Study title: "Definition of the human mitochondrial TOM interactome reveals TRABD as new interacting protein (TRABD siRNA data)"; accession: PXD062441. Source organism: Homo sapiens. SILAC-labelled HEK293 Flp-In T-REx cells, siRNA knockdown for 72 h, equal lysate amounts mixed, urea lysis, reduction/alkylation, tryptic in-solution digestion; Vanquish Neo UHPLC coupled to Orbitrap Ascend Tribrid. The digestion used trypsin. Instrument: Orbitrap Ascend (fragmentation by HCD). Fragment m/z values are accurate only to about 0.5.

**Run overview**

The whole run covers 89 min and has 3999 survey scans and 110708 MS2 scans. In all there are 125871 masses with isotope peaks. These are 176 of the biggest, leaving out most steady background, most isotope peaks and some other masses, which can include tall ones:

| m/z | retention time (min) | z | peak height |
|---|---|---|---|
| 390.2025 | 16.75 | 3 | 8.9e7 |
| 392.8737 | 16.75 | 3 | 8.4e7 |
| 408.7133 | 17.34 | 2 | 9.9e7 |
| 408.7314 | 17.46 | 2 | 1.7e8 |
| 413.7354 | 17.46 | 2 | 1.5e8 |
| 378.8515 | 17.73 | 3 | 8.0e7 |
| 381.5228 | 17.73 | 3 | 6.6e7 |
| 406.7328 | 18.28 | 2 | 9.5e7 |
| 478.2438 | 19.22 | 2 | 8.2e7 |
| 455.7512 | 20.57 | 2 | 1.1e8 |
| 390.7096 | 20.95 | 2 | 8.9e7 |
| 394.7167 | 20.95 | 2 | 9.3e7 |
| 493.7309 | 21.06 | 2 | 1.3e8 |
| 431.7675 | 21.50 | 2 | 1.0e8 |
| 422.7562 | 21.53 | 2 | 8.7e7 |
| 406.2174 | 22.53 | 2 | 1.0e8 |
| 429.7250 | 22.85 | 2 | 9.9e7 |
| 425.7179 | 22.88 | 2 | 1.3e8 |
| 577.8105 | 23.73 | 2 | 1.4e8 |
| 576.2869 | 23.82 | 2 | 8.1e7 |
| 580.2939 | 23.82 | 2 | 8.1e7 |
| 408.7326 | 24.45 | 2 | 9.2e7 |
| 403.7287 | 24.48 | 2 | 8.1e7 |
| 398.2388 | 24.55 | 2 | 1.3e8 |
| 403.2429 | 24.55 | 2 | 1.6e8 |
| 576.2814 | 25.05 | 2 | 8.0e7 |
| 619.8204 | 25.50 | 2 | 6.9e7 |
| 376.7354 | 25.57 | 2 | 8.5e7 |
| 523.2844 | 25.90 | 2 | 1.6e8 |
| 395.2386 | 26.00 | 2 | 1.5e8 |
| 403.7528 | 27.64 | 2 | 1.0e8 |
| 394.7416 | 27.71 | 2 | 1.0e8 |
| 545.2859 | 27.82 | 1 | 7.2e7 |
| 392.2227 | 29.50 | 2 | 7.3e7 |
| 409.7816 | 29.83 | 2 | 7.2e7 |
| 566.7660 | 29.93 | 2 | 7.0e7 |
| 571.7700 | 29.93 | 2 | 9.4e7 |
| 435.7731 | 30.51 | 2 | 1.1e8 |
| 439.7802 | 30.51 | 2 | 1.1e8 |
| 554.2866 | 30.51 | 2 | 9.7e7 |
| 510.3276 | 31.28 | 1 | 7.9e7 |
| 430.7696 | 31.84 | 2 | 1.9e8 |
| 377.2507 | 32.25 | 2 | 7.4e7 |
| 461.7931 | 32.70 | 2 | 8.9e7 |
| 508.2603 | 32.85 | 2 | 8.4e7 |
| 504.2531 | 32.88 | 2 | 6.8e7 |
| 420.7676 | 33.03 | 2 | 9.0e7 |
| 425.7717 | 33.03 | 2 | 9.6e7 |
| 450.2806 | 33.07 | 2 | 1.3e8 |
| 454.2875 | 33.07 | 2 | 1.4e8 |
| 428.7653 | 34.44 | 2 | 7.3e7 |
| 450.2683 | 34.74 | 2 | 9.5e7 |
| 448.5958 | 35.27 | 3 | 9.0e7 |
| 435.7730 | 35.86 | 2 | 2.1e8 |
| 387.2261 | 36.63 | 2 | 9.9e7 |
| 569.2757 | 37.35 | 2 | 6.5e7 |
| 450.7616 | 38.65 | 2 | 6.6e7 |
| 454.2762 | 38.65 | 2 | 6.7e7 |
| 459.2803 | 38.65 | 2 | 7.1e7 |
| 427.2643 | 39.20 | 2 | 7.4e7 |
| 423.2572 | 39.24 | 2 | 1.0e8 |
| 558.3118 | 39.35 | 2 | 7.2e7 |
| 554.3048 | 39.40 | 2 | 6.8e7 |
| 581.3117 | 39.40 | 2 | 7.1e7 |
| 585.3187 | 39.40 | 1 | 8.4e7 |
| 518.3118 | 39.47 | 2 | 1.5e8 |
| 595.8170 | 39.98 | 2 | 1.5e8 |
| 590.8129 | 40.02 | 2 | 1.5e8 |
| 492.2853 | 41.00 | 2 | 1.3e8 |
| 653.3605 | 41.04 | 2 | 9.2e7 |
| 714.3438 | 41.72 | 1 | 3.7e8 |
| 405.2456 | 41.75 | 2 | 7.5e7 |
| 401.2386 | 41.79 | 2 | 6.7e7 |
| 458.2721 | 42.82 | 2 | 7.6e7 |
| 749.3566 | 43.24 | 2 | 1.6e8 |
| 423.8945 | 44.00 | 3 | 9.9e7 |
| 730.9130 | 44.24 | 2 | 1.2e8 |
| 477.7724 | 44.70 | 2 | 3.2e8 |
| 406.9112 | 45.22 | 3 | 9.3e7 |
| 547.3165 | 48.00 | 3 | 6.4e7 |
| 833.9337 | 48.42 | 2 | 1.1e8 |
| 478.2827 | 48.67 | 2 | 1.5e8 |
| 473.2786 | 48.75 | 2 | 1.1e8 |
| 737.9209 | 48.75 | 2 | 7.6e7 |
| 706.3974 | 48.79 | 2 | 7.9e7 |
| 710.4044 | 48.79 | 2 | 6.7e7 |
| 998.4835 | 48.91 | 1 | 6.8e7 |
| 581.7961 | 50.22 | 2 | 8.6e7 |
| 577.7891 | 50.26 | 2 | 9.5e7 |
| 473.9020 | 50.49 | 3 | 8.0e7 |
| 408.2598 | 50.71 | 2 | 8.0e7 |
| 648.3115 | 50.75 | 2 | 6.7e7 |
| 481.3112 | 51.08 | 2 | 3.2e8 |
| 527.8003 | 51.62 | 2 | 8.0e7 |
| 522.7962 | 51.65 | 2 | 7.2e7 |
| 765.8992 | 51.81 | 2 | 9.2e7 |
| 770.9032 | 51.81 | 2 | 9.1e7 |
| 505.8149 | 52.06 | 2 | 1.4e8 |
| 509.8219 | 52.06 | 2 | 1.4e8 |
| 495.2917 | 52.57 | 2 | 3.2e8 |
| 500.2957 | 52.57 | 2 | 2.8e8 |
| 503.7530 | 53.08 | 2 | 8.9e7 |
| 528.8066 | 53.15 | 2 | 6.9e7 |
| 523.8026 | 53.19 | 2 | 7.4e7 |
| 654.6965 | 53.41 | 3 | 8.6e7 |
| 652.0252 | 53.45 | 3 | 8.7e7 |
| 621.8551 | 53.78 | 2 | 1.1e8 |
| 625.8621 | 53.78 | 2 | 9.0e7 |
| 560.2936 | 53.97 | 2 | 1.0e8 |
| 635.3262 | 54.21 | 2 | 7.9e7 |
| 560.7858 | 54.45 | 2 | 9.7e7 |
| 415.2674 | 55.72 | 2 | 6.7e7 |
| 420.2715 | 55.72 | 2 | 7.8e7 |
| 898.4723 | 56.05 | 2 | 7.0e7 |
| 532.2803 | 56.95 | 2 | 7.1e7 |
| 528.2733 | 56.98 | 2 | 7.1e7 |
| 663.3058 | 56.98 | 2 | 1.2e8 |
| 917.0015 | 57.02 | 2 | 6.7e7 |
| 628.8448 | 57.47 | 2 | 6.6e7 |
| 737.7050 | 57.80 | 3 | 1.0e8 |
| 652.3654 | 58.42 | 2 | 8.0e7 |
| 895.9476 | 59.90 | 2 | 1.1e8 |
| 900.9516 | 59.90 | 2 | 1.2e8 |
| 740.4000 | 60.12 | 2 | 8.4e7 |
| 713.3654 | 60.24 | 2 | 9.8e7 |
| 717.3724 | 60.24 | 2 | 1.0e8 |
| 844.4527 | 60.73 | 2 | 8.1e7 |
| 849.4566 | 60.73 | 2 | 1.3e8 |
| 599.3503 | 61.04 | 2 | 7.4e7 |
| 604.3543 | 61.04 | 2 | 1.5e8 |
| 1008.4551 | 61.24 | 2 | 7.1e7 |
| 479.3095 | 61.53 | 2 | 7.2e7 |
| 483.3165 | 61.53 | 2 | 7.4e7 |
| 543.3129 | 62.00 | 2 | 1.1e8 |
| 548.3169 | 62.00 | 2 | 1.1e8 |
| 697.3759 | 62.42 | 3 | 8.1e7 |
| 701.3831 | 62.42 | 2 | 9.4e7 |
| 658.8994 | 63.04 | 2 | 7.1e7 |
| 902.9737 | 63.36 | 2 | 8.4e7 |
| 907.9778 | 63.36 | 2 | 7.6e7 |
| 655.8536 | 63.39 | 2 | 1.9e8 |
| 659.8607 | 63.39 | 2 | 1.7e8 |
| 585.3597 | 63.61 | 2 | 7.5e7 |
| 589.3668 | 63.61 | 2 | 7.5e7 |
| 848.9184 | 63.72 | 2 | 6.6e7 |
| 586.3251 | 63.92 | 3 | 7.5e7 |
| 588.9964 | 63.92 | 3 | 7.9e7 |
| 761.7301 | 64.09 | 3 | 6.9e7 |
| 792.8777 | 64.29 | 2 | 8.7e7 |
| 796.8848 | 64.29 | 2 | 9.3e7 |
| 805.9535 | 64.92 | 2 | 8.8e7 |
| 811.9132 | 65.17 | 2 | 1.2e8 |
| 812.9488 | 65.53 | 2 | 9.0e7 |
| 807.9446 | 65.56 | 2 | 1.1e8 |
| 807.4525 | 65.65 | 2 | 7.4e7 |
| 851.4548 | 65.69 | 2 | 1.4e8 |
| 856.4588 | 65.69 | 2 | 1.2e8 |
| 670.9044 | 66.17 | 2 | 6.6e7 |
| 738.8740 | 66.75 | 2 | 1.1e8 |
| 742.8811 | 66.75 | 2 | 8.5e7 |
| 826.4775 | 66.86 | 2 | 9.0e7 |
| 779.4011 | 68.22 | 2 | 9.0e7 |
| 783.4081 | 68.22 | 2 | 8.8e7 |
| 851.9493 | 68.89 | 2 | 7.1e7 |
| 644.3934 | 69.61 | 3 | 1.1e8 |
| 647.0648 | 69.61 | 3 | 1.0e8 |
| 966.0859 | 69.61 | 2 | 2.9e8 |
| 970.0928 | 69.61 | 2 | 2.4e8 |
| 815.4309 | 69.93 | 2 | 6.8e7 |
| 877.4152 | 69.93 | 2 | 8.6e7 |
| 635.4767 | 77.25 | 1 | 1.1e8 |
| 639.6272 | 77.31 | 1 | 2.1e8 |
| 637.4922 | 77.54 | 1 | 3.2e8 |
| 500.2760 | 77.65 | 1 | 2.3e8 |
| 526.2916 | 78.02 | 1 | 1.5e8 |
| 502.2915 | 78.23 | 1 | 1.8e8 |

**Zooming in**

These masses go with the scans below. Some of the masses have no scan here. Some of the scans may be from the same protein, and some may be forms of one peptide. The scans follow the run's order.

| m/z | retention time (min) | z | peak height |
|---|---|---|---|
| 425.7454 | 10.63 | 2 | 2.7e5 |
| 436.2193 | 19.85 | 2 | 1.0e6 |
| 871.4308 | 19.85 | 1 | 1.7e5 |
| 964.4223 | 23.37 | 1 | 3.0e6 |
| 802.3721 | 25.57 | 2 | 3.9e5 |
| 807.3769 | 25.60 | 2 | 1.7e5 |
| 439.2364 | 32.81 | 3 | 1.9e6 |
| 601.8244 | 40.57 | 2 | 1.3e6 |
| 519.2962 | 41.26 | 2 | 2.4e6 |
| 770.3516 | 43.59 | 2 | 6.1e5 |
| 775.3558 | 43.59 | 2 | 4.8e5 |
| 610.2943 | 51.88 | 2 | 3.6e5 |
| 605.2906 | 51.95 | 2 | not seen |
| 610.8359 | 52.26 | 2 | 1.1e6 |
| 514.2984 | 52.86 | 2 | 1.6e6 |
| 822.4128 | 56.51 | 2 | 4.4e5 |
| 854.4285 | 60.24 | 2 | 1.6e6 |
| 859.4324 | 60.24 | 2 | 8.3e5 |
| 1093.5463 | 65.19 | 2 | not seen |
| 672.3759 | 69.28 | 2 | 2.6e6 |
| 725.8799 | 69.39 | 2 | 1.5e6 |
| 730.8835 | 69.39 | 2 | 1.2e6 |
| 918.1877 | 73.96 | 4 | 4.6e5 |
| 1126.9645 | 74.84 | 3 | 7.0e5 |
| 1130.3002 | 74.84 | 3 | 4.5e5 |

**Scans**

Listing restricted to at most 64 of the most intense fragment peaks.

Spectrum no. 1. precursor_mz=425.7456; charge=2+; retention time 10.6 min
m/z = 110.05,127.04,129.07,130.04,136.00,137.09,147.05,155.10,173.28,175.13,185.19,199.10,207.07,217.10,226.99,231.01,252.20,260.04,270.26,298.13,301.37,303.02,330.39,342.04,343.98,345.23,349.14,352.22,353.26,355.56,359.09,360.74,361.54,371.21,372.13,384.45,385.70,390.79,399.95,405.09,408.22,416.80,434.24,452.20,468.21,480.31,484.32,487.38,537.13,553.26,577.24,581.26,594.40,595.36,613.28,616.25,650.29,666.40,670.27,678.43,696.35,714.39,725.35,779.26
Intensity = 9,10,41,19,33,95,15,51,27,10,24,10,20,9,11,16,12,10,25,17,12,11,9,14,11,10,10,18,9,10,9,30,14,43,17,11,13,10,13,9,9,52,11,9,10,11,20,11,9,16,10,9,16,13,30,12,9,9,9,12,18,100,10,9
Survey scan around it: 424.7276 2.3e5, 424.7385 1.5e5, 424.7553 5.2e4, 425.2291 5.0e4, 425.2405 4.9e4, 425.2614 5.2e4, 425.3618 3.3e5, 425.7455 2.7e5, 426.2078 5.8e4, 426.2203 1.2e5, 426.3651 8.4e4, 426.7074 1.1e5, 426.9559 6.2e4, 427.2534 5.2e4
Leading candidate: K[Label:13C(6)15N(2)]TEITDK[Label:13C(6)15N(2)] - 0.99
Protein: RuvB-like 1 (RUVBL1, Q9Y265)
Peak annotations: y1 at 155.10; y2 at 270.26; y3 at 371.21; y4 at 484.32; y5 at 613.28; y6 at 714.39; b4 at 480.31; b5 at 581.26; b6 at 696.35; y1-H2O at 137.09; y2-H2O at 252.20; precursor-H2O 2+ at 416.80

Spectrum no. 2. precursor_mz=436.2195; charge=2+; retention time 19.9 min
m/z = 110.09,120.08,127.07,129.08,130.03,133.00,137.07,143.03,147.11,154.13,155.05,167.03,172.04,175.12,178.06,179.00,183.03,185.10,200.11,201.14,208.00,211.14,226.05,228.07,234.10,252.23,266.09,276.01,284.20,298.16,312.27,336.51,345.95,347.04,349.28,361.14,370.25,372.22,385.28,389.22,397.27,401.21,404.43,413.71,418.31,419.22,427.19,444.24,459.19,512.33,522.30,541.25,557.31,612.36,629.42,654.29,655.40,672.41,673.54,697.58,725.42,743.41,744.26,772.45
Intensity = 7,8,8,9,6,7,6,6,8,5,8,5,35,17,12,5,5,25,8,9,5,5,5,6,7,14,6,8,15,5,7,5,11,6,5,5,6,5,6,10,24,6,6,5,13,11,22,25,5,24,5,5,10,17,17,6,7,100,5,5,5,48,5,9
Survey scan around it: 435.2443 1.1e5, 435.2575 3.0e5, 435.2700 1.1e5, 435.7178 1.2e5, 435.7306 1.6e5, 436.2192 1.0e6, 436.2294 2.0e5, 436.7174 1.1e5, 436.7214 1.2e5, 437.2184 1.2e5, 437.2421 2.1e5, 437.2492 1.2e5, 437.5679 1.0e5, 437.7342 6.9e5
Leading candidate: QADIC[Carbamidomethyl]VR[Label:13C(6)15N(4)] - 0.99
Protein: Sister chromatid cohesion protein PDS5 homolog A (PDS5A, Q29RF7)
Peak annotations: y1 at 185.10; y2 at 284.20; y3 at 444.24; y4 at 557.31; y5 at 672.41; y6 at 743.41; y6 2+ at 372.22; b2 at 200.11; y5-H2O at 654.29; y5-NH3 at 655.40; y6-H2O at 725.42; b2-NH3 at 183.03; b3-NH3 at 298.16; a2 at 172.04; y5 isotope at 673.54; y6 isotope at 744.26

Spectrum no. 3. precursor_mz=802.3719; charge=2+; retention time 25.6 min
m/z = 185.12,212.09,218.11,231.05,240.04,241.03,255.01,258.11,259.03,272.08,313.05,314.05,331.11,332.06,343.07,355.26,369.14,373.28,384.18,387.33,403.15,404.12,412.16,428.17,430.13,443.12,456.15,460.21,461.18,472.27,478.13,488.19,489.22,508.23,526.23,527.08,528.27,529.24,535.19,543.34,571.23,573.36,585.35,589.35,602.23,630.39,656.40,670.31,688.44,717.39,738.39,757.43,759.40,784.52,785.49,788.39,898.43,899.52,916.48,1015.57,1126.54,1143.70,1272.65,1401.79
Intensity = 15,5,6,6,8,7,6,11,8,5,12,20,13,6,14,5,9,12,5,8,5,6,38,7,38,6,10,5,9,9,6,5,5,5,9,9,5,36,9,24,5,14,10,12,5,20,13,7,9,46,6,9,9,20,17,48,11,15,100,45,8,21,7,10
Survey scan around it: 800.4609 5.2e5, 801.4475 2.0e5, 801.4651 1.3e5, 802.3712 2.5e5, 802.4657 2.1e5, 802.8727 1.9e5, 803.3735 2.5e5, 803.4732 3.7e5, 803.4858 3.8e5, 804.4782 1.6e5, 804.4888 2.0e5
Leading candidate: TTEEQVQASTPC[Carbamidomethyl]PR - 0.99
Protein: Ribosome biogenesis protein BOP1 (BOP1, Q14137)
Peak annotations: y2 at 272.08; y4 at 529.24; y5 at 630.39; y6 at 717.39; y7 at 788.39; y8 at 916.48; y9 at 1015.57; y9 2+ at 508.23; y10 at 1143.70; y11 at 1272.65; y12 at 1401.79; b4 at 461.18; b5 at 589.35; b6 at 688.44; y8-H2O at 898.43; y8-NH3 at 899.52; y10-NH3 at 1126.54; b2-H2O at 185.12; b3-H2O at 314.05; b4-H2O at 443.12; b5-H2O at 571.23; b6-H2O at 670.31

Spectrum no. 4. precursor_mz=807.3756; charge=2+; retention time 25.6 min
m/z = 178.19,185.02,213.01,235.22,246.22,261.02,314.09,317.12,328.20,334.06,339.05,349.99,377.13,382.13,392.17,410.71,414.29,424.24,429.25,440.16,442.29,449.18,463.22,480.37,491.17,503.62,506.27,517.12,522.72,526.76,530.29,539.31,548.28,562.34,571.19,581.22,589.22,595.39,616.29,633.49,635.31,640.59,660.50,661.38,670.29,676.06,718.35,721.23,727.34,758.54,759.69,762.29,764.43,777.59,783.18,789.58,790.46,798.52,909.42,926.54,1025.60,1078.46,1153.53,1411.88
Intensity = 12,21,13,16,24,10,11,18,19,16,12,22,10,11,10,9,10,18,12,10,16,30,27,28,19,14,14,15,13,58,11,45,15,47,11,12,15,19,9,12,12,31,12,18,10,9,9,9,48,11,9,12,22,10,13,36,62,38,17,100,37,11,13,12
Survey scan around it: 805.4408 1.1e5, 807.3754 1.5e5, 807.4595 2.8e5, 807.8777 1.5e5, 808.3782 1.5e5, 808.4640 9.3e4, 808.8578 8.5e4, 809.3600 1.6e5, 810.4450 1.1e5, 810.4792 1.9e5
Against scan 3, this peptide measures about 10.01 Da heavier. Recurring here: scan 3's b5. Shifted by that mass: that scan's y4 to 539.31, y5 to 640.59, y6 to 727.34, y8 to 926.54, y9 to 1025.60.
Leading candidate: TTEEQVQASTPC[Carbamidomethyl]PR[Label:13C(6)15N(4)] - 0.99
Protein: Ribosome biogenesis protein BOP1 (BOP1, Q14137)
Peak annotations: y3 at 442.29; y4 at 539.31; y5 at 640.59; y6 at 727.34; y8 at 926.54; y9 at 1025.60; y10 at 1153.53; y12 at 1411.88; b5 at 589.22; y3-H2O at 424.24; y8-NH3 at 909.42; b3-H2O at 314.09; b5-H2O at 571.19; b6-H2O at 670.29; a6 at 660.50; y1 or b2-H2O at 185.02

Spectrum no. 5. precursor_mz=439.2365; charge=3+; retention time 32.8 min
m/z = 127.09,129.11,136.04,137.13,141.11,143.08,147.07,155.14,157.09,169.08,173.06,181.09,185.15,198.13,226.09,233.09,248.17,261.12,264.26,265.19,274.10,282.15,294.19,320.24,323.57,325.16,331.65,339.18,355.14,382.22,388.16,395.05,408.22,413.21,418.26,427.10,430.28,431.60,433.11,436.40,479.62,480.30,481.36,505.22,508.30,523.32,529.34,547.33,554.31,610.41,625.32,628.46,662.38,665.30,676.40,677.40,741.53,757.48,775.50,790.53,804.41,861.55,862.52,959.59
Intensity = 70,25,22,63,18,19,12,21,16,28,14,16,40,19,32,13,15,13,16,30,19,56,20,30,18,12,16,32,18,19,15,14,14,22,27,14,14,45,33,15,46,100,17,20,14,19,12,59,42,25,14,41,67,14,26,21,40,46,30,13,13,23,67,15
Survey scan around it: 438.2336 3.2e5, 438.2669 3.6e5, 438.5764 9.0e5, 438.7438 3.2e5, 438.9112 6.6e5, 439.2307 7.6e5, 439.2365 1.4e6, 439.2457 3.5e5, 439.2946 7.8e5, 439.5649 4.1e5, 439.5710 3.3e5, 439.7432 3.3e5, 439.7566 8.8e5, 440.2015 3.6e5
Leading candidate: QDLPSLDEK[Label:13C(6)15N(2)]PR[Label:13C(6)15N(4)] - 0.99
Protein: Heat shock protein 105 kDa (HSPH1, Q92598)
Peak annotations: y1 at 185.15; y2 at 282.15; y3 at 418.26; y4 at 547.33; y5 at 662.38; y5 2+ at 331.65; y6 at 775.50; y6 2+ at 388.16; y7 at 862.52; y7 2+ at 431.60; y8 at 959.59; y8 2+ at 480.30; y2-NH3 at 265.19; y4-H2O at 529.34; b2-H2O at 226.09; b3-H2O at 339.18

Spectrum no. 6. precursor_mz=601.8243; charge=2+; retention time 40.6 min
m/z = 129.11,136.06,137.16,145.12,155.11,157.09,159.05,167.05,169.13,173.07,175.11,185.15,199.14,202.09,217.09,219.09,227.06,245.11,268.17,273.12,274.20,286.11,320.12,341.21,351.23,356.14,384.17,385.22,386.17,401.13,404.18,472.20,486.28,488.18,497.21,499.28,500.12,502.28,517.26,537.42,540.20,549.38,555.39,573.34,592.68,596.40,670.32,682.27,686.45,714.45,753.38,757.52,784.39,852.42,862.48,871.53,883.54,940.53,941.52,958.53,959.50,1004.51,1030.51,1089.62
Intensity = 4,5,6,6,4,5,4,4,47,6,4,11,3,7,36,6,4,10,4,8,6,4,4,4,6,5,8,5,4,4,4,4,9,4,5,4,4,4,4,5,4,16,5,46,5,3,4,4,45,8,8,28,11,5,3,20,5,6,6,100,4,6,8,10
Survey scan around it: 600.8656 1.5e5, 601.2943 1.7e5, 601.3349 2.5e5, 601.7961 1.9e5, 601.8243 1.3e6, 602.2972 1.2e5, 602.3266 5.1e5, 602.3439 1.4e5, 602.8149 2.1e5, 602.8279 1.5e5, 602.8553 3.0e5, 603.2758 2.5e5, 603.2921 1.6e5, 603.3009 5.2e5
Leading candidate: LMSNALSTVTR[Label:13C(6)15N(4)] - 0.99
Protein: Mitochondrial carrier homolog 1 (MTCH1, Q9NZJ7)
Peak annotations: y1 at 185.15; y2 at 286.11; y3 at 385.22; y4 at 486.28; y5 at 573.34; y6 at 686.45; y7 at 757.52; y8 at 871.53; y9 at 958.53; y10 at 1089.62; b2 at 245.11; b5 at 517.26; y1-H2O at 167.05; y2-H2O at 268.17; y5-H2O at 555.39; y9-H2O at 940.53; b2-H2O at 227.06; b5-H2O at 499.28; a2 at 217.09; y9 isotope at 959.50

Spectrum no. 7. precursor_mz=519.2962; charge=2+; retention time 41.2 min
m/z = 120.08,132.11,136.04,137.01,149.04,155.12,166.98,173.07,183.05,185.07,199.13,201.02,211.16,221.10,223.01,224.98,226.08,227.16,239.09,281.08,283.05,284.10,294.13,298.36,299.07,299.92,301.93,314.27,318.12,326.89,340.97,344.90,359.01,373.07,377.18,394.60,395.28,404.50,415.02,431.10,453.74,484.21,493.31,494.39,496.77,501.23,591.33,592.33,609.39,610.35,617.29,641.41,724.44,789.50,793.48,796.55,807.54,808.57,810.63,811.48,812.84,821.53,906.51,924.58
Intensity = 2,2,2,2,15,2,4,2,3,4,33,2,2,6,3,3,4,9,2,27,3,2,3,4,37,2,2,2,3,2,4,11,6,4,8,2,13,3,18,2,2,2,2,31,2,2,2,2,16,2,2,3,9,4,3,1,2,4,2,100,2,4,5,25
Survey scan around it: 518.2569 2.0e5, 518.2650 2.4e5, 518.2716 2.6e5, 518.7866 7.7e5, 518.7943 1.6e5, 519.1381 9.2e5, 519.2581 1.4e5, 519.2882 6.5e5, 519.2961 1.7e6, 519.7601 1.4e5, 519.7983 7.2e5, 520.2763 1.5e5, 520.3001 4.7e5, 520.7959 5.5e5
Leading candidate: ILSDDVPIR[Label:13C(6)15N(4)] - 0.99
Protein: UV excision repair protein RAD23 homolog A (RAD23A, P54725)
Peak annotations: y1 at 185.07; y2 at 298.36; y3 at 395.28; y4 at 494.39; y5 at 609.39; y6 at 724.44; y7 at 811.48; y8 at 924.58; b2 at 227.16; b3 at 314.27; y3-H2O at 377.18; y5-H2O at 591.33; y7-H2O at 793.48; y8-H2O at 906.51; a2 at 199.13; y5 isotope at 610.35

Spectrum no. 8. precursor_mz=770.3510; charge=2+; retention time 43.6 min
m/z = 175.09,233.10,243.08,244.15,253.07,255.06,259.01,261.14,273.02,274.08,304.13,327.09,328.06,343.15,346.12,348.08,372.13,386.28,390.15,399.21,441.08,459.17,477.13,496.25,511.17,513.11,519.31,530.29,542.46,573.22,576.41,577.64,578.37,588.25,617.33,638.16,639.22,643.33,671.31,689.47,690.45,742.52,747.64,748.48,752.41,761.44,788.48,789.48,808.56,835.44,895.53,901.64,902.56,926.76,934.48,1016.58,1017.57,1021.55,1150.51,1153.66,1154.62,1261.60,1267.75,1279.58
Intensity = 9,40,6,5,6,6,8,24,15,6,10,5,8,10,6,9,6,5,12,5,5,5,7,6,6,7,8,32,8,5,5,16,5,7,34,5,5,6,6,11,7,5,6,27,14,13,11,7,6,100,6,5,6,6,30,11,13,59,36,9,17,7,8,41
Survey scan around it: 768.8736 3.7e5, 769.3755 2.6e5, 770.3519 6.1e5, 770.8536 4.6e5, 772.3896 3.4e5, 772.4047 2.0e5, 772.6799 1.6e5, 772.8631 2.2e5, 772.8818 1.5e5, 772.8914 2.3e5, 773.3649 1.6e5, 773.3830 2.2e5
Leading candidate: FLEESVSMSPEER - 0.99
Protein: Ubiquitin carboxyl-terminal hydrolase isozyme L3 (UCHL3, P15374)
Peak annotations: y1 at 175.09; y2 at 304.13; y4 at 530.29; y5 at 617.33; y6 at 748.48; y7 at 835.44; y8 at 934.48; y9 at 1021.55; y10 at 1150.51; y11 at 1279.58; b2 at 261.14; b3 at 390.15; b4 at 519.31; y11-H2O at 1261.60; b2-H2O at 243.08; b3-H2O at 372.13; b5-H2O at 588.25; a2 at 233.10; a5 at 578.37; a8 at 895.53; precursor-H2O 2+ at 761.44

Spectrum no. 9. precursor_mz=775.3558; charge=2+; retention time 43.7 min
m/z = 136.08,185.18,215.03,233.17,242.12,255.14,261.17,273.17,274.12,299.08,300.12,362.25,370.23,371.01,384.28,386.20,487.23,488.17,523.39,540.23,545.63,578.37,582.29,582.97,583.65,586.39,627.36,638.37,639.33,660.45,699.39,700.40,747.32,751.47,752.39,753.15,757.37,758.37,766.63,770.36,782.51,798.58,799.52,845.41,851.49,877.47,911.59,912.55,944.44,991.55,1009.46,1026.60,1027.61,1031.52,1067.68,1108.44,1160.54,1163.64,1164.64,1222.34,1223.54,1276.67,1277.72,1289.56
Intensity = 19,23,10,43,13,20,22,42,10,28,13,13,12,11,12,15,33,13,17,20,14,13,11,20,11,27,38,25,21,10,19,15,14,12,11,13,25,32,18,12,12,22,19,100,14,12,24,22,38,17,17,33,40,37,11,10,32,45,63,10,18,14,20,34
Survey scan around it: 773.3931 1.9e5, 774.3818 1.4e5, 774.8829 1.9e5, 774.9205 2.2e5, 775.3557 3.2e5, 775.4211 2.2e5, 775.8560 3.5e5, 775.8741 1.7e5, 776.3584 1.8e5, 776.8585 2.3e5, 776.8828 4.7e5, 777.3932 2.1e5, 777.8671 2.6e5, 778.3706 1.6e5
Relative to scan 8, the neutral mass is about 10.01 Da heavier. Shared peaks include scan 8's b2. Moved by the same mass: that scan's y1 to 185.18, y4 to 540.23, y5 to 627.36, y6 to 758.37, y7 to 845.41.
Leading candidate: FLEESVSMSPEER[Label:13C(6)15N(4)] - 0.99
Protein: Ubiquitin carboxyl-terminal hydrolase isozyme L3 (UCHL3, P15374)
Peak annotations: y1 at 185.18; y4 at 540.23; y5 at 627.36; y6 at 758.37; y7 at 845.41; y8 at 944.44; y9 at 1031.52; y10 at 1160.54; y11 at 1289.56; b2 at 261.17; a2 at 233.17; a3 at 362.25; a5 at 578.37; precursor-H2O 2+ at 766.63

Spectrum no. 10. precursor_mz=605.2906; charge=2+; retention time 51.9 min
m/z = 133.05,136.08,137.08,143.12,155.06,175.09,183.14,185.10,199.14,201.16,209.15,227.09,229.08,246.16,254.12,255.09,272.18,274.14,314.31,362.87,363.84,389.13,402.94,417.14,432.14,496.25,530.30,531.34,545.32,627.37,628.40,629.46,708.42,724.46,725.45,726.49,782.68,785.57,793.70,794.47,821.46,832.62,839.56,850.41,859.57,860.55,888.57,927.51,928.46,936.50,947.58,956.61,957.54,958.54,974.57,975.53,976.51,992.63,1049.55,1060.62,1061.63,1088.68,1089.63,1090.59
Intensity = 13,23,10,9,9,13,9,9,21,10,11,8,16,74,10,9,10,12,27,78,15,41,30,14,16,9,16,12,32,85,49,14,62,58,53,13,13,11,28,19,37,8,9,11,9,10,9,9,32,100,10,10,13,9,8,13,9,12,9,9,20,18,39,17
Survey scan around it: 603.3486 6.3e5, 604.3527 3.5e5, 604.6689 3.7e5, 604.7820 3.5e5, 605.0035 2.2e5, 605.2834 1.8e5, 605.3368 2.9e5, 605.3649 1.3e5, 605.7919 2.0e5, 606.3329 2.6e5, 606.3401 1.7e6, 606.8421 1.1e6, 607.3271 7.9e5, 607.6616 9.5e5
Leading candidate: C[Carbamidomethyl]LDLYLC[Carbamidomethyl]PR - 0.99
Protein: Ribosome biogenesis protein BOP1 (BOP1, Q14137)
Peak annotations: y1 at 175.09; y2 at 272.18; y3 at 432.14; y4 at 545.32; y5 at 708.42; y6 at 821.46; y7 at 936.50; y8 at 1049.55; b2 at 274.14; b3 at 389.13; y2-H2O at 254.12; a1 at 133.05; a2 at 246.16; imm Y at 136.08

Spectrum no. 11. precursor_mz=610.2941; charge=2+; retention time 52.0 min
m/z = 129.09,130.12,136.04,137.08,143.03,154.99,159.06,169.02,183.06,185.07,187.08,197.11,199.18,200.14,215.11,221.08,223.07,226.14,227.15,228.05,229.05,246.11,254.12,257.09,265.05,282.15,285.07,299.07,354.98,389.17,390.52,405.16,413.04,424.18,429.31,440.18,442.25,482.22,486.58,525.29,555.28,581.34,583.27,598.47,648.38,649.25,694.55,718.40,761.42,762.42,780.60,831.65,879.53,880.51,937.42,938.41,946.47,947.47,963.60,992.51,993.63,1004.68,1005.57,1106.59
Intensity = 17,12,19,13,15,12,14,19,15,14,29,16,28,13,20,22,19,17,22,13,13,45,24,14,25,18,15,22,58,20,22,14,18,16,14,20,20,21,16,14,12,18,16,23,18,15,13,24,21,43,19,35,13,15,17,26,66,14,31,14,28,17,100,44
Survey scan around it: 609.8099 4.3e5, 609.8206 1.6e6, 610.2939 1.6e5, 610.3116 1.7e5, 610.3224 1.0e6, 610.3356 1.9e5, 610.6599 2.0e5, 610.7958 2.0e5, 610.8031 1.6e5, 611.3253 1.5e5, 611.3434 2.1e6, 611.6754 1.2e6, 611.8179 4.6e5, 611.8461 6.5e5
Relative to scan 10, this peptide measures about 10.01 Da heavier. The peaks in common include that scan's b3. Moved by the same mass: scan 10's y1 to 185.07, y2 to 282.15, y3 to 442.25, y4 to 555.28, y5 to 718.40.
Leading candidate: C[Carbamidomethyl]LDLYLC[Carbamidomethyl]PR[Label:13C(6)15N(4)] - 0.99
Protein: Ribosome biogenesis protein BOP1 (BOP1, Q14137)
Peak annotations: y1 at 185.07; y2 at 282.15; y3 at 442.25; y4 at 555.28; y5 at 718.40; y6 at 831.65; y7 at 946.47; b3 at 389.17; b7 at 938.41; y3-H2O at 424.18; a2 at 246.11; imm Y at 136.04; y7 isotope at 947.47

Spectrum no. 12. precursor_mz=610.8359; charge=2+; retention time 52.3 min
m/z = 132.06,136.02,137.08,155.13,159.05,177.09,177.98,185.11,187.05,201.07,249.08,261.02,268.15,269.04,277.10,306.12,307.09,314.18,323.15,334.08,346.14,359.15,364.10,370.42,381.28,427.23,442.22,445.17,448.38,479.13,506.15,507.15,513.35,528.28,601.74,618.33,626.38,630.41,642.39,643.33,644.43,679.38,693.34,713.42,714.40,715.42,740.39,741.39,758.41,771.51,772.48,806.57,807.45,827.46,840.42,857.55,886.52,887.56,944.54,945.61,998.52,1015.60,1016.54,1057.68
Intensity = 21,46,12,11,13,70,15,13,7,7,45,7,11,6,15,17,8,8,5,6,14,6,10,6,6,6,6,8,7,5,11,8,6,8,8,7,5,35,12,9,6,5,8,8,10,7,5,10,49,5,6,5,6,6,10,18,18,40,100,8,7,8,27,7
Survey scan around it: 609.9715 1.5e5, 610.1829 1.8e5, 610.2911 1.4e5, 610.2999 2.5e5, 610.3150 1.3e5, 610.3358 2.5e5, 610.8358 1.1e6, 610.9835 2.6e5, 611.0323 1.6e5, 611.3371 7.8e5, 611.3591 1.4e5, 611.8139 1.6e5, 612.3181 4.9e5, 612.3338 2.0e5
Leading candidate: YLSVQGQLFR[Label:13C(6)15N(4)] - 0.99
Protein: Mitochondrial carrier homolog 1 (MTCH1, Q9NZJ7)
Peak annotations: y1 at 185.11; y5 at 630.41; y6 at 758.41; y7 at 857.55; y8 at 944.54; y9 at 1057.68; b2 at 277.10; b3 at 364.10; y2-H2O at 314.18; y3-H2O at 427.23; y6-H2O at 740.39; y6-NH3 at 741.39; y7-NH3 at 840.42; b3-H2O at 346.14; a2 at 249.08; y8 isotope at 945.61

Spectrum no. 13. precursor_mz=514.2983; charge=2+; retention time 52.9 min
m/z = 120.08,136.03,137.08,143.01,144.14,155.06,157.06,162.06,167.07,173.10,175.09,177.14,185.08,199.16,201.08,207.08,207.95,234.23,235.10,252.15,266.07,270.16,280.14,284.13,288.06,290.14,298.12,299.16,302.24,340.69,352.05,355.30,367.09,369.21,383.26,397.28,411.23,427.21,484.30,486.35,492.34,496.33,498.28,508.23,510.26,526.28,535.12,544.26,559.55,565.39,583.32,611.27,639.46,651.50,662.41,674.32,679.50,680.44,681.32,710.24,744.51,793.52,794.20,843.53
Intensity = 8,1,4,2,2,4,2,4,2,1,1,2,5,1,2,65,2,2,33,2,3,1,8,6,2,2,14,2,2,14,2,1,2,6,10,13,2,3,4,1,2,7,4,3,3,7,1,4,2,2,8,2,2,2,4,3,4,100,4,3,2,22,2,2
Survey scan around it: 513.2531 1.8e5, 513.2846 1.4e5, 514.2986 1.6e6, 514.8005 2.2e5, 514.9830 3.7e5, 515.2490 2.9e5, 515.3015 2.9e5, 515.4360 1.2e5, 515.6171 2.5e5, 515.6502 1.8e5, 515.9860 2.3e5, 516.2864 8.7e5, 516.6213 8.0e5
Leading candidate: SFIPSLVEK[Label:13C(6)15N(2)] - 0.99
Protein: Ribosome biogenesis protein BOP1 (BOP1, Q14137)
Peak annotations: y1 at 155.06; y2 at 284.13; y3 at 383.26; y4 at 496.33; y5 at 583.32; y6 at 680.44; y6 2+ at 340.69; y7 at 793.52; y7 2+ at 397.28; b2 at 235.10; y1-H2O at 137.08; y2-H2O at 266.07; y5-H2O at 565.39; y6-H2O at 662.41; b4-H2O at 427.21; a2 at 207.08; imm F at 120.08; y6 isotope at 681.32

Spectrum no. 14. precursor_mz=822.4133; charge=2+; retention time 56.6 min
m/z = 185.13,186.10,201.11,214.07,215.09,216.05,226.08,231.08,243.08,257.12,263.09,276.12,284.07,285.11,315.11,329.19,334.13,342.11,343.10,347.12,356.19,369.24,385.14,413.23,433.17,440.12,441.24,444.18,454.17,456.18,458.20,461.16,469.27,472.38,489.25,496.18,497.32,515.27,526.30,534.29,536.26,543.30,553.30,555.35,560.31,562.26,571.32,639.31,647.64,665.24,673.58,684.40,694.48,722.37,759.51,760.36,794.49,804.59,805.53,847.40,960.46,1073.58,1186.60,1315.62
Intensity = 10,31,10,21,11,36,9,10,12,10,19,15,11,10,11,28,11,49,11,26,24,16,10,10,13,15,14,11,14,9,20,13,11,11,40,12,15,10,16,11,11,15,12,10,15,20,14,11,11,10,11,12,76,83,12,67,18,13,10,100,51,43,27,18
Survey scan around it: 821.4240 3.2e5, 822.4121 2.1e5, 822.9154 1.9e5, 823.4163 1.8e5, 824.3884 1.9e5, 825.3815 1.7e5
Leading candidate: SQLELLISPTC[Carbamidomethyl]SC[Carbamidomethyl]K[Label:13C(6)15N(2)] - 0.99
Protein: Sister chromatid cohesion protein PDS5 homolog A (PDS5A, Q29RF7)
Peak annotations: y2 at 315.11; y4 at 562.26; y6 at 760.36; y7 at 847.40; y8 at 960.46; y9 at 1073.58; y10 at 1186.60; y11 at 1315.62; b2 at 216.05; b3 at 329.19; b4 at 458.20; b5 at 571.32; b6 at 684.40; y3-NH3 at 385.14; b5-H2O at 553.30; a5 at 543.30

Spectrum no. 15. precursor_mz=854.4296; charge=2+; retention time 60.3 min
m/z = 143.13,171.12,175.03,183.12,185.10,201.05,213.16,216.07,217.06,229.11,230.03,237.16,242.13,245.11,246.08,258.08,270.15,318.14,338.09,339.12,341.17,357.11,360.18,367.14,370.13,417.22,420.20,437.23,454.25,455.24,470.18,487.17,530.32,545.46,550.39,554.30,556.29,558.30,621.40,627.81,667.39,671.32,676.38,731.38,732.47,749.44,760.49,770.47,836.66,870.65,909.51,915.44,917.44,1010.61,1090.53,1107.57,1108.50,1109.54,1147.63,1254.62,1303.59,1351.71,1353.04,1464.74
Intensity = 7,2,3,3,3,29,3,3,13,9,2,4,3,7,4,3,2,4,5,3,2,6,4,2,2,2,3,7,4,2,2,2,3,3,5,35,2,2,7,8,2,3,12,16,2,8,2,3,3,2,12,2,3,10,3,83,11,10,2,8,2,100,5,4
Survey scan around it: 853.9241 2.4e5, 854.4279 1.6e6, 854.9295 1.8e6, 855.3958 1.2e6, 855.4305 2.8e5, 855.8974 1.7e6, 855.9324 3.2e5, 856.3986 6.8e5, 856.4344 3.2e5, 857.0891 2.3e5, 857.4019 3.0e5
Leading candidate: DLQPFPTC[Carbamidomethyl]QALVYR - 0.99
Protein: Ribosome biogenesis protein BOP1 (BOP1, Q14137)
Peak annotations: y1 at 175.03; y2 at 338.09; y4 at 550.39; y5 at 621.40; y6 at 749.44; y7 at 909.51; y8 at 1010.61; y9 at 1107.57; y9 2+ at 554.30; y10 at 1254.62; y10 2+ at 627.81; y11 at 1351.71; y11 2+ at 676.38; b2 at 229.11; b3 at 357.11; b4 at 454.25; y3-NH3 at 420.20; y9-NH3 at 1090.53; a2 at 201.05; y6-H2O or y12-H2O 2+ at 731.38; y9 isotope at 1108.50

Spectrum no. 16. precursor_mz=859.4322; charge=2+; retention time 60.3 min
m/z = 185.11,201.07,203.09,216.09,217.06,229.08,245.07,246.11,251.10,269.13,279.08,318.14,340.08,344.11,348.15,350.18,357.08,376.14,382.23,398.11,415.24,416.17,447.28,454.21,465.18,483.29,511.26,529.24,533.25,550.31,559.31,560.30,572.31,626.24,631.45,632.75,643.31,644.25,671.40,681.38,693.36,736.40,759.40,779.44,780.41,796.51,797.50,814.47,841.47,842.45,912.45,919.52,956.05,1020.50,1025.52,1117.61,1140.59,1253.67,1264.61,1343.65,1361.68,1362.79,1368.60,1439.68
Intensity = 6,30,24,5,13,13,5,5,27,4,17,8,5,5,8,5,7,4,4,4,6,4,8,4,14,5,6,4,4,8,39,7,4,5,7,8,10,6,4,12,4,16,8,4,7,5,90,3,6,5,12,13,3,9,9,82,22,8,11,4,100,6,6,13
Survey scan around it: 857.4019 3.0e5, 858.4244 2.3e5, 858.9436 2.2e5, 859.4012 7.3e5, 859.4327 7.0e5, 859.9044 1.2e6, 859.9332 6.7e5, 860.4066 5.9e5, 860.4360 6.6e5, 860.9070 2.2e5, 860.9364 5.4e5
Relative to scan 15, this peptide measures about 10.01 Da heavier. Recurring here: scan 15's b2, b3 and b4. Moved by the same mass: that scan's y1 to 185.11, y2 to 348.15, y4 to 560.30, y5 to 631.45, y6 to 759.40.
Leading candidate: DLQPFPTC[Carbamidomethyl]QALVYR[Label:13C(6)15N(4)] - 0.99
Protein: Ribosome biogenesis protein BOP1 (BOP1, Q14137)
Peak annotations: y1 at 185.11; y2 at 348.15; y3 at 447.28; y4 at 560.30; y5 at 631.45; y6 at 759.40; y7 at 919.52; y8 at 1020.50; y9 at 1117.61; y9 2+ at 559.31; y10 at 1264.61; y10 2+ at 632.75; y11 at 1361.68; b2 at 229.08; b3 at 357.08; b4 at 454.21; y9-H2O 2+ at 550.31; y11-H2O at 1343.65; y12-H2O 2+ at 736.40; b3-NH3 at 340.08; b10-H2O at 1140.59; b11-H2O at 1253.67; a2 at 201.07; b6-NH3 or y11 2+ at 681.38; y11 isotope at 1362.79

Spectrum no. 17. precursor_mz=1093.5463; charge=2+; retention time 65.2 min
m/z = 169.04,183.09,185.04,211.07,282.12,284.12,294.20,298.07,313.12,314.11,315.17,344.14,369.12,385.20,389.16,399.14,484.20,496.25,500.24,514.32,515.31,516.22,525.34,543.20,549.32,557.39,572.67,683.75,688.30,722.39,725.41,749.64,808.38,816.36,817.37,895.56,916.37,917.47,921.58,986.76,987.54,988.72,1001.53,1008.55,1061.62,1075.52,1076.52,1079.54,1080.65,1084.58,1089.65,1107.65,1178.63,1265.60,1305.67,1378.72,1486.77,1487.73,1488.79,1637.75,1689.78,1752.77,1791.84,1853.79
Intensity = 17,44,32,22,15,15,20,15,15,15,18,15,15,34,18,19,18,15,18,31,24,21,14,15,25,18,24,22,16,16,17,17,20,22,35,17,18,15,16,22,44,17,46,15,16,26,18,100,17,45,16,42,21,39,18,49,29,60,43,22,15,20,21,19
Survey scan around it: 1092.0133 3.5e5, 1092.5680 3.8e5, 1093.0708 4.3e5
Leading candidate: K[Label:13C(6)15N(2)]PVTDC[Carbamidomethyl]VISVPSFFTDAER[Label:13C(6)15N(4)] - 0.99
Protein: Heat shock protein 105 kDa (HSPH1, Q92598)
Peak annotations: y1 at 185.04; y3 at 385.20; y4 at 500.24; y7 at 895.56; y9 at 1079.54; y10 at 1178.63; y11 at 1265.60; y12 at 1378.72; y14 at 1637.75; y15 at 1752.77; y16 at 1853.79; b5 at 549.32; b7 at 808.38; b8 at 921.58; b9 at 1008.55; b10 at 1107.65; b18 2+ at 1001.53; b3-H2O at 315.17; b10-H2O at 1089.65; precursor-H2O 2+ at 1084.58; y9 isotope at 1080.65

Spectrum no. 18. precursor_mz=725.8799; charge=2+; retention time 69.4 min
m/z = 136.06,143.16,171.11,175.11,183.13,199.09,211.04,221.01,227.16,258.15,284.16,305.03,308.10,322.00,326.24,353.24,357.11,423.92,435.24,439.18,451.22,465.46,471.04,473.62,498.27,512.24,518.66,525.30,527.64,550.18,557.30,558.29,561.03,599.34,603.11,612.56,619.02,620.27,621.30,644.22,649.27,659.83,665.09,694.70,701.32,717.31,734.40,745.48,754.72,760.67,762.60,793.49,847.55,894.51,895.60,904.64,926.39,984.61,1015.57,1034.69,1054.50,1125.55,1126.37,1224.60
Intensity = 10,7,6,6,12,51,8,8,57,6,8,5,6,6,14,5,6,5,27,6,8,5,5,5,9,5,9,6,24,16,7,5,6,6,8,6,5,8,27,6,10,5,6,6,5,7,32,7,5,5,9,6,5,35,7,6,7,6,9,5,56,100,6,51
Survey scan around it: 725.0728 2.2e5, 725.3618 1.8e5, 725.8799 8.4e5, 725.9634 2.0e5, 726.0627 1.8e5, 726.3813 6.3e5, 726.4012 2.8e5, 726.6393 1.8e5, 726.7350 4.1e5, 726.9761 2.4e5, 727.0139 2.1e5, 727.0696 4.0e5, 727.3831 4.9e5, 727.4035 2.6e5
Leading candidate: LLVAC[Carbamidomethyl]C[Carbamidomethyl]LADIFR - 0.99
Protein: Sister chromatid cohesion protein PDS5 homolog A (PDS5A, Q29RF7) (or a close relative)
Peak annotations: y1 at 175.11; y3 at 435.24; y4 at 550.18; y5 at 621.30; y6 at 734.40; y7 at 894.51; y8 at 1054.50; y8 2+ at 527.64; y9 at 1125.55; y10 at 1224.60; b2 at 227.16; b3 at 326.24; b5 at 557.30; y8-H2O 2+ at 518.66; a2 at 199.09; y7 isotope at 895.60; y9 isotope at 1126.37

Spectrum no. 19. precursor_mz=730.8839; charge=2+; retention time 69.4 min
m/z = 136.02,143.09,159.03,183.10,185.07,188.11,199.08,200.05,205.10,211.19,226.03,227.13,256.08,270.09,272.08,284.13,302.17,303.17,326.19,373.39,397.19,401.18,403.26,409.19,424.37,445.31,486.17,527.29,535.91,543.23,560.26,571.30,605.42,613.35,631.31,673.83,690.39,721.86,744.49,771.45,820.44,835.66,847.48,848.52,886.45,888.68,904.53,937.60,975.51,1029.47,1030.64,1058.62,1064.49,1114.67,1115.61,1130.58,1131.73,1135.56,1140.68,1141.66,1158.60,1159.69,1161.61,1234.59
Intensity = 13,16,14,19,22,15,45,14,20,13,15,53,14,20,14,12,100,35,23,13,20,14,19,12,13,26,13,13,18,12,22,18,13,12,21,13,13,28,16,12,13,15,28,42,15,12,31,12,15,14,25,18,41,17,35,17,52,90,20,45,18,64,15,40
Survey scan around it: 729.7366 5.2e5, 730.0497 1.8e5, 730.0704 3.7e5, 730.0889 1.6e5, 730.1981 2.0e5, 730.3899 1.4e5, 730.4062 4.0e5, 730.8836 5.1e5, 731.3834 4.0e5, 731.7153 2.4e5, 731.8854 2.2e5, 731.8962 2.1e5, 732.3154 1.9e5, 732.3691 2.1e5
Compared with scan 18, the neutral mass is about 10.01 Da heavier. The peaks in common include that scan's b2 and b3. Shifted by that mass: scan 18's y1 to 185.07, y3 to 445.31, y4 to 560.26, y5 to 631.31, y6 to 744.49.
Leading candidate: LLVAC[Carbamidomethyl]C[Carbamidomethyl]LADIFR[Label:13C(6)15N(4)] - 0.99
Protein: Sister chromatid cohesion protein PDS5 homolog A (PDS5A, Q29RF7) (or a close relative)
Peak annotations: y1 at 185.07; y3 at 445.31; y4 at 560.26; y5 at 631.31; y6 at 744.49; y7 at 904.53; y8 at 1064.49; y9 at 1135.56; y10 at 1234.59; b2 at 227.13; b3 at 326.19; b4 at 397.19; y4-NH3 at 543.23; y5-H2O at 613.35; y7-H2O at 886.45; a2 at 199.08; precursor-H2O 2+ at 721.86

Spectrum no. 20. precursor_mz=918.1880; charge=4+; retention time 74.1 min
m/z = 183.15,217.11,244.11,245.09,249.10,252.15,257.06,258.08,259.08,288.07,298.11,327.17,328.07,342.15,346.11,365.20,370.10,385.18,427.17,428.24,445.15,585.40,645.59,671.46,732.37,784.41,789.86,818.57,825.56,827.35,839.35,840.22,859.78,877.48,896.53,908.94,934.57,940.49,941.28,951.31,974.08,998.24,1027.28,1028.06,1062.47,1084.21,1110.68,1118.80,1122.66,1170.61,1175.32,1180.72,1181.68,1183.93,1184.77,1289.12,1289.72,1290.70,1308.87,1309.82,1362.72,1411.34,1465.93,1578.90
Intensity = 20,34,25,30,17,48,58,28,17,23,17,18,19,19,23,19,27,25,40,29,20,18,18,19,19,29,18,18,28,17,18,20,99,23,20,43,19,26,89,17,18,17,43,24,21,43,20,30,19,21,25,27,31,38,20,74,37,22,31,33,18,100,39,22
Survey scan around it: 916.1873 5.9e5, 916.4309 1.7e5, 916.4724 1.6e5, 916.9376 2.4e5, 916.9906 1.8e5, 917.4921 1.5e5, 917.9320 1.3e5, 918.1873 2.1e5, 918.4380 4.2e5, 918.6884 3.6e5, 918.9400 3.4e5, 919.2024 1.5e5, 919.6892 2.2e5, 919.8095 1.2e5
Leading candidate: EFSVTDAVPFPISLIWNHDSEDTEGVHEVFSR[Label:13C(6)15N(4)] - 0.90
Protein: Heat shock protein 105 kDa (HSPH1, Q92598)
Peak annotations: y6 at 784.41; y8 at 940.49; y10 at 1170.61; y15 2+ at 877.48; y16 2+ at 934.57; y18 2+ at 1084.21; y20 2+ at 1183.93; y20 3+ at 789.86; y22 2+ at 1289.12; y22 3+ at 859.78; y23 3+ at 908.94; y24 2+ at 1411.34; y24 3+ at 941.28; b3-H2O at 346.11; b4-H2O at 445.15; b7-H2O at 732.37; a2 at 249.10; y17 2+ or b18 2+ at 1027.28; y23 2+ or a13 at 1362.72

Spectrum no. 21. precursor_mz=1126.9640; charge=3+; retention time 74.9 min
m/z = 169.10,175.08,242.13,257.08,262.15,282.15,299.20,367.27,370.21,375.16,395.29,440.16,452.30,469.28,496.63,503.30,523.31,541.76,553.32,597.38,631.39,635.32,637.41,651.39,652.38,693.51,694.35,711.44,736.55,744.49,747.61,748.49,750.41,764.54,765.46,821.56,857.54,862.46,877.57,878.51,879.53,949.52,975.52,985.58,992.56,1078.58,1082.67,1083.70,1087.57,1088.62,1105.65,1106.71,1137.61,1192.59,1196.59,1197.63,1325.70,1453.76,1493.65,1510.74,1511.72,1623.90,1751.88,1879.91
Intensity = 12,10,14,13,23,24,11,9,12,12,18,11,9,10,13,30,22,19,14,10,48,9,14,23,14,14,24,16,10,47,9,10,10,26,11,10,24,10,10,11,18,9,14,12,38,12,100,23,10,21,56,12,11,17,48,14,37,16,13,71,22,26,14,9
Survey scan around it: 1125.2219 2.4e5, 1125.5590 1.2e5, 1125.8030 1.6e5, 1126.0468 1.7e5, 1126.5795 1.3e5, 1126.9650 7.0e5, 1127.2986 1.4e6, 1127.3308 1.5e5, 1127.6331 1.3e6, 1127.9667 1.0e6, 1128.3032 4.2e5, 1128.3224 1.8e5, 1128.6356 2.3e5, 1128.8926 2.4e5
Leading candidate: QVIQQNPALLPALLQQLGQENPQLLQQISR - 0.99
Protein: UV excision repair protein RAD23 homolog A (RAD23A, P54725)
Peak annotations: y1 at 175.08; y2 at 262.15; y3 at 375.16; y4 at 503.30; y5 at 631.39; y6 at 744.49; y7 at 857.54; y8 at 985.58; y9 at 1082.67; y9 2+ at 541.76; y10 at 1196.59; y11 at 1325.70; y12 at 1453.76; y13 at 1510.74; y14 at 1623.90; y15 at 1751.88; y16 at 1879.91; y20 2+ at 1137.61; b4 at 469.28; b5 at 597.38; b5 2+ at 299.20; b6 at 711.44; b8 at 879.53; b9 at 992.56; b10 at 1105.65; b10 2+ at 553.32; b12 2+ at 637.41; b14 2+ at 750.41; b16 2+ at 878.51; b4-NH3 at 452.30; b6-NH3 at 694.35; b8-NH3 at 862.46; b9-NH3 at 975.52; b10-H2O at 1087.57; b10-NH3 at 1088.62; y9 isotope at 1083.70; b10 isotope at 1106.71; y13 isotope at 1511.72

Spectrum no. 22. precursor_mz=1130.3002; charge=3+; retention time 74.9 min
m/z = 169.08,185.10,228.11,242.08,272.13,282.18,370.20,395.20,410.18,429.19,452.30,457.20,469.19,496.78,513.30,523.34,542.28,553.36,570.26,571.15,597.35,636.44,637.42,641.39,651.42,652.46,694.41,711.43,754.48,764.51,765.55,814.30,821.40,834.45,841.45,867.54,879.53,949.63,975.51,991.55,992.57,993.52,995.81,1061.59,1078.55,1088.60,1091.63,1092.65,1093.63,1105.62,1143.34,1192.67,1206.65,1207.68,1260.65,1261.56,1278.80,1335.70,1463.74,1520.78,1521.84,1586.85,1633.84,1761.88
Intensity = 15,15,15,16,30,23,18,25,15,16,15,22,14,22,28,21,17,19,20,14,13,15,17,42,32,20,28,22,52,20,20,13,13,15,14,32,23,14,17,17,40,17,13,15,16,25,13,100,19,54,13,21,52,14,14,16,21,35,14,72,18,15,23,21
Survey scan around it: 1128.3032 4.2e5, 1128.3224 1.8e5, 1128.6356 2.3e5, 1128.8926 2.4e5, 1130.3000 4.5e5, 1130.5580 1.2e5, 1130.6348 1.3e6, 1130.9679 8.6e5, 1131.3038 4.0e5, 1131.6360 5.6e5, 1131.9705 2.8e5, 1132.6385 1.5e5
Compared with scan 21, this peptide measures about 10.01 Da heavier. Recurring here: that scan's b4, b5, b6, b8, b9, b10 and b10 2+. Shifted by that mass: that scan's y1 to 185.10, y2 to 272.13, y4 to 513.30, y5 to 641.39, y6 to 754.48.
Leading candidate: QVIQQNPALLPALLQQLGQENPQLLQQISR[Label:13C(6)15N(4)] - 0.99
Protein: UV excision repair protein RAD23 homolog A (RAD23A, P54725)
Peak annotations: y1 at 185.10; y2 at 272.13; y4 at 513.30; y5 at 641.39; y6 at 754.48; y7 at 867.54; y9 at 1092.65; y10 at 1206.65; y11 at 1335.70; y12 at 1463.74; y13 at 1520.78; y14 at 1633.84; y15 at 1761.88; b2 at 228.11; b4 at 469.19; b5 at 597.35; b6 at 711.43; b8 at 879.53; b9 at 992.57; b9 2+ at 496.78; b10 at 1105.62; b10 2+ at 553.36; b23 2+ at 1261.56; b4-NH3 at 452.30; b9-NH3 at 975.51; b10-NH3 at 1088.60; b6-NH3 or b13 2+ at 694.41; b9 isotope at 993.52; y9 isotope at 1093.63; y10 isotope at 1207.68; y13 isotope at 1521.84

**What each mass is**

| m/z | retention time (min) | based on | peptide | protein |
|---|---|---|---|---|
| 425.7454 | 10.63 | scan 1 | K[Label:13C(6)15N(2)]TEITDK[Label:13C(6)15N(2)] | RUVBL1 |
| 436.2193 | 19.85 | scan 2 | QADIC[Carbamidomethyl]VR[Label:13C(6)15N(4)] | PDS5A |
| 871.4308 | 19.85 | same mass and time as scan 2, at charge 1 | QADIC[Carbamidomethyl]VR[Label:13C(6)15N(4)] | PDS5A |
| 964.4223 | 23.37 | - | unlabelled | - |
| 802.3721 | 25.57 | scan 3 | TTEEQVQASTPC[Carbamidomethyl]PR | BOP1 |
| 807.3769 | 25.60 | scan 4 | TTEEQVQASTPC[Carbamidomethyl]PR[Label:13C(6)15N(4)] | BOP1 |
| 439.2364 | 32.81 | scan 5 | QDLPSLDEK[Label:13C(6)15N(2)]PR[Label:13C(6)15N(4)] | HSPH1 |
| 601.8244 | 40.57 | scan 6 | LMSNALSTVTR[Label:13C(6)15N(4)] | MTCH1 |
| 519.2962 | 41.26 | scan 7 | ILSDDVPIR[Label:13C(6)15N(4)] | RAD23A |
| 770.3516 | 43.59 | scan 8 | FLEESVSMSPEER | UCHL3 |
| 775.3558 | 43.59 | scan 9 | FLEESVSMSPEER[Label:13C(6)15N(4)] | UCHL3 |
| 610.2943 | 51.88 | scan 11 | C[Carbamidomethyl]LDLYLC[Carbamidomethyl]PR[Label:13C(6)15N(4)] | BOP1 |
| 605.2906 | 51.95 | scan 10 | C[Carbamidomethyl]LDLYLC[Carbamidomethyl]PR | BOP1 |
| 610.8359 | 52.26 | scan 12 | YLSVQGQLFR[Label:13C(6)15N(4)] | MTCH1 |
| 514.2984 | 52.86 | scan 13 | SFIPSLVEK[Label:13C(6)15N(2)] | BOP1 |
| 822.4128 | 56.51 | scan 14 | SQLELLISPTC[Carbamidomethyl]SC[Carbamidomethyl]K[Label:13C(6)15N(2)] | PDS5A |
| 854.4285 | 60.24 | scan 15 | DLQPFPTC[Carbamidomethyl]QALVYR | BOP1 |
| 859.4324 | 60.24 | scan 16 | DLQPFPTC[Carbamidomethyl]QALVYR[Label:13C(6)15N(4)] | BOP1 |
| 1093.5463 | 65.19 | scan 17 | K[Label:13C(6)15N(2)]PVTDC[Carbamidomethyl]VISVPSFFTDAER[Label:13C(6)15N(4)] | HSPH1 |
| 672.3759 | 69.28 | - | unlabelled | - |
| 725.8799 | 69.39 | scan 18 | LLVAC[Carbamidomethyl]C[Carbamidomethyl]LADIFR | PDS5A (or a close relative) |
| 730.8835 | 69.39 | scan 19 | LLVAC[Carbamidomethyl]C[Carbamidomethyl]LADIFR[Label:13C(6)15N(4)] | PDS5A (or a close relative) |
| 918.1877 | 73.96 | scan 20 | EFSVTDAVPFPISLIWNHDSEDTEGVHEVFSR[Label:13C(6)15N(4)] | HSPH1 |
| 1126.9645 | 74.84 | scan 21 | QVIQQNPALLPALLQQLGQENPQLLQQISR | RAD23A |
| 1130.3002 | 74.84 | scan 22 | QVIQQNPALLPALLQQLGQENPQLLQQISR[Label:13C(6)15N(4)] | RAD23A |

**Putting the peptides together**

- Scans 2, 14, 18 and 19: 3 peptides of Sister chromatid cohesion protein PDS5 homolog A (PDS5A, Q29RF7). These scans cover residues 88-99 and 571-591 of its 1337 residues. 1 of the peptides could also come from a close relative.
- Scans 3, 4, 10, 11, 13, 15 and 16: 4 peptides of Ribosome biogenesis protein BOP1 (BOP1, Q14137). These scans cover residues 97-110, 245-253, 367-375 and 397-410 of its 746 residues.
- Scans 5, 17 and 20: 3 peptides of Heat shock protein 105 kDa (HSPH1, Q92598). These scans cover residues 135-153, 186-196 and 391-422 of its 858 residues.
- Scans 6 and 12: 2 peptides of Mitochondrial carrier homolog 1 (MTCH1, Q9NZJ7). These scans cover residues 156-166 and 362-371 of its 389 residues.
- Scans 7, 21 and 22: 2 peptides of UV excision repair protein RAD23 homolog A (RAD23A, P54725). These scans cover residues 54-62 and 246-275 of its 363 residues.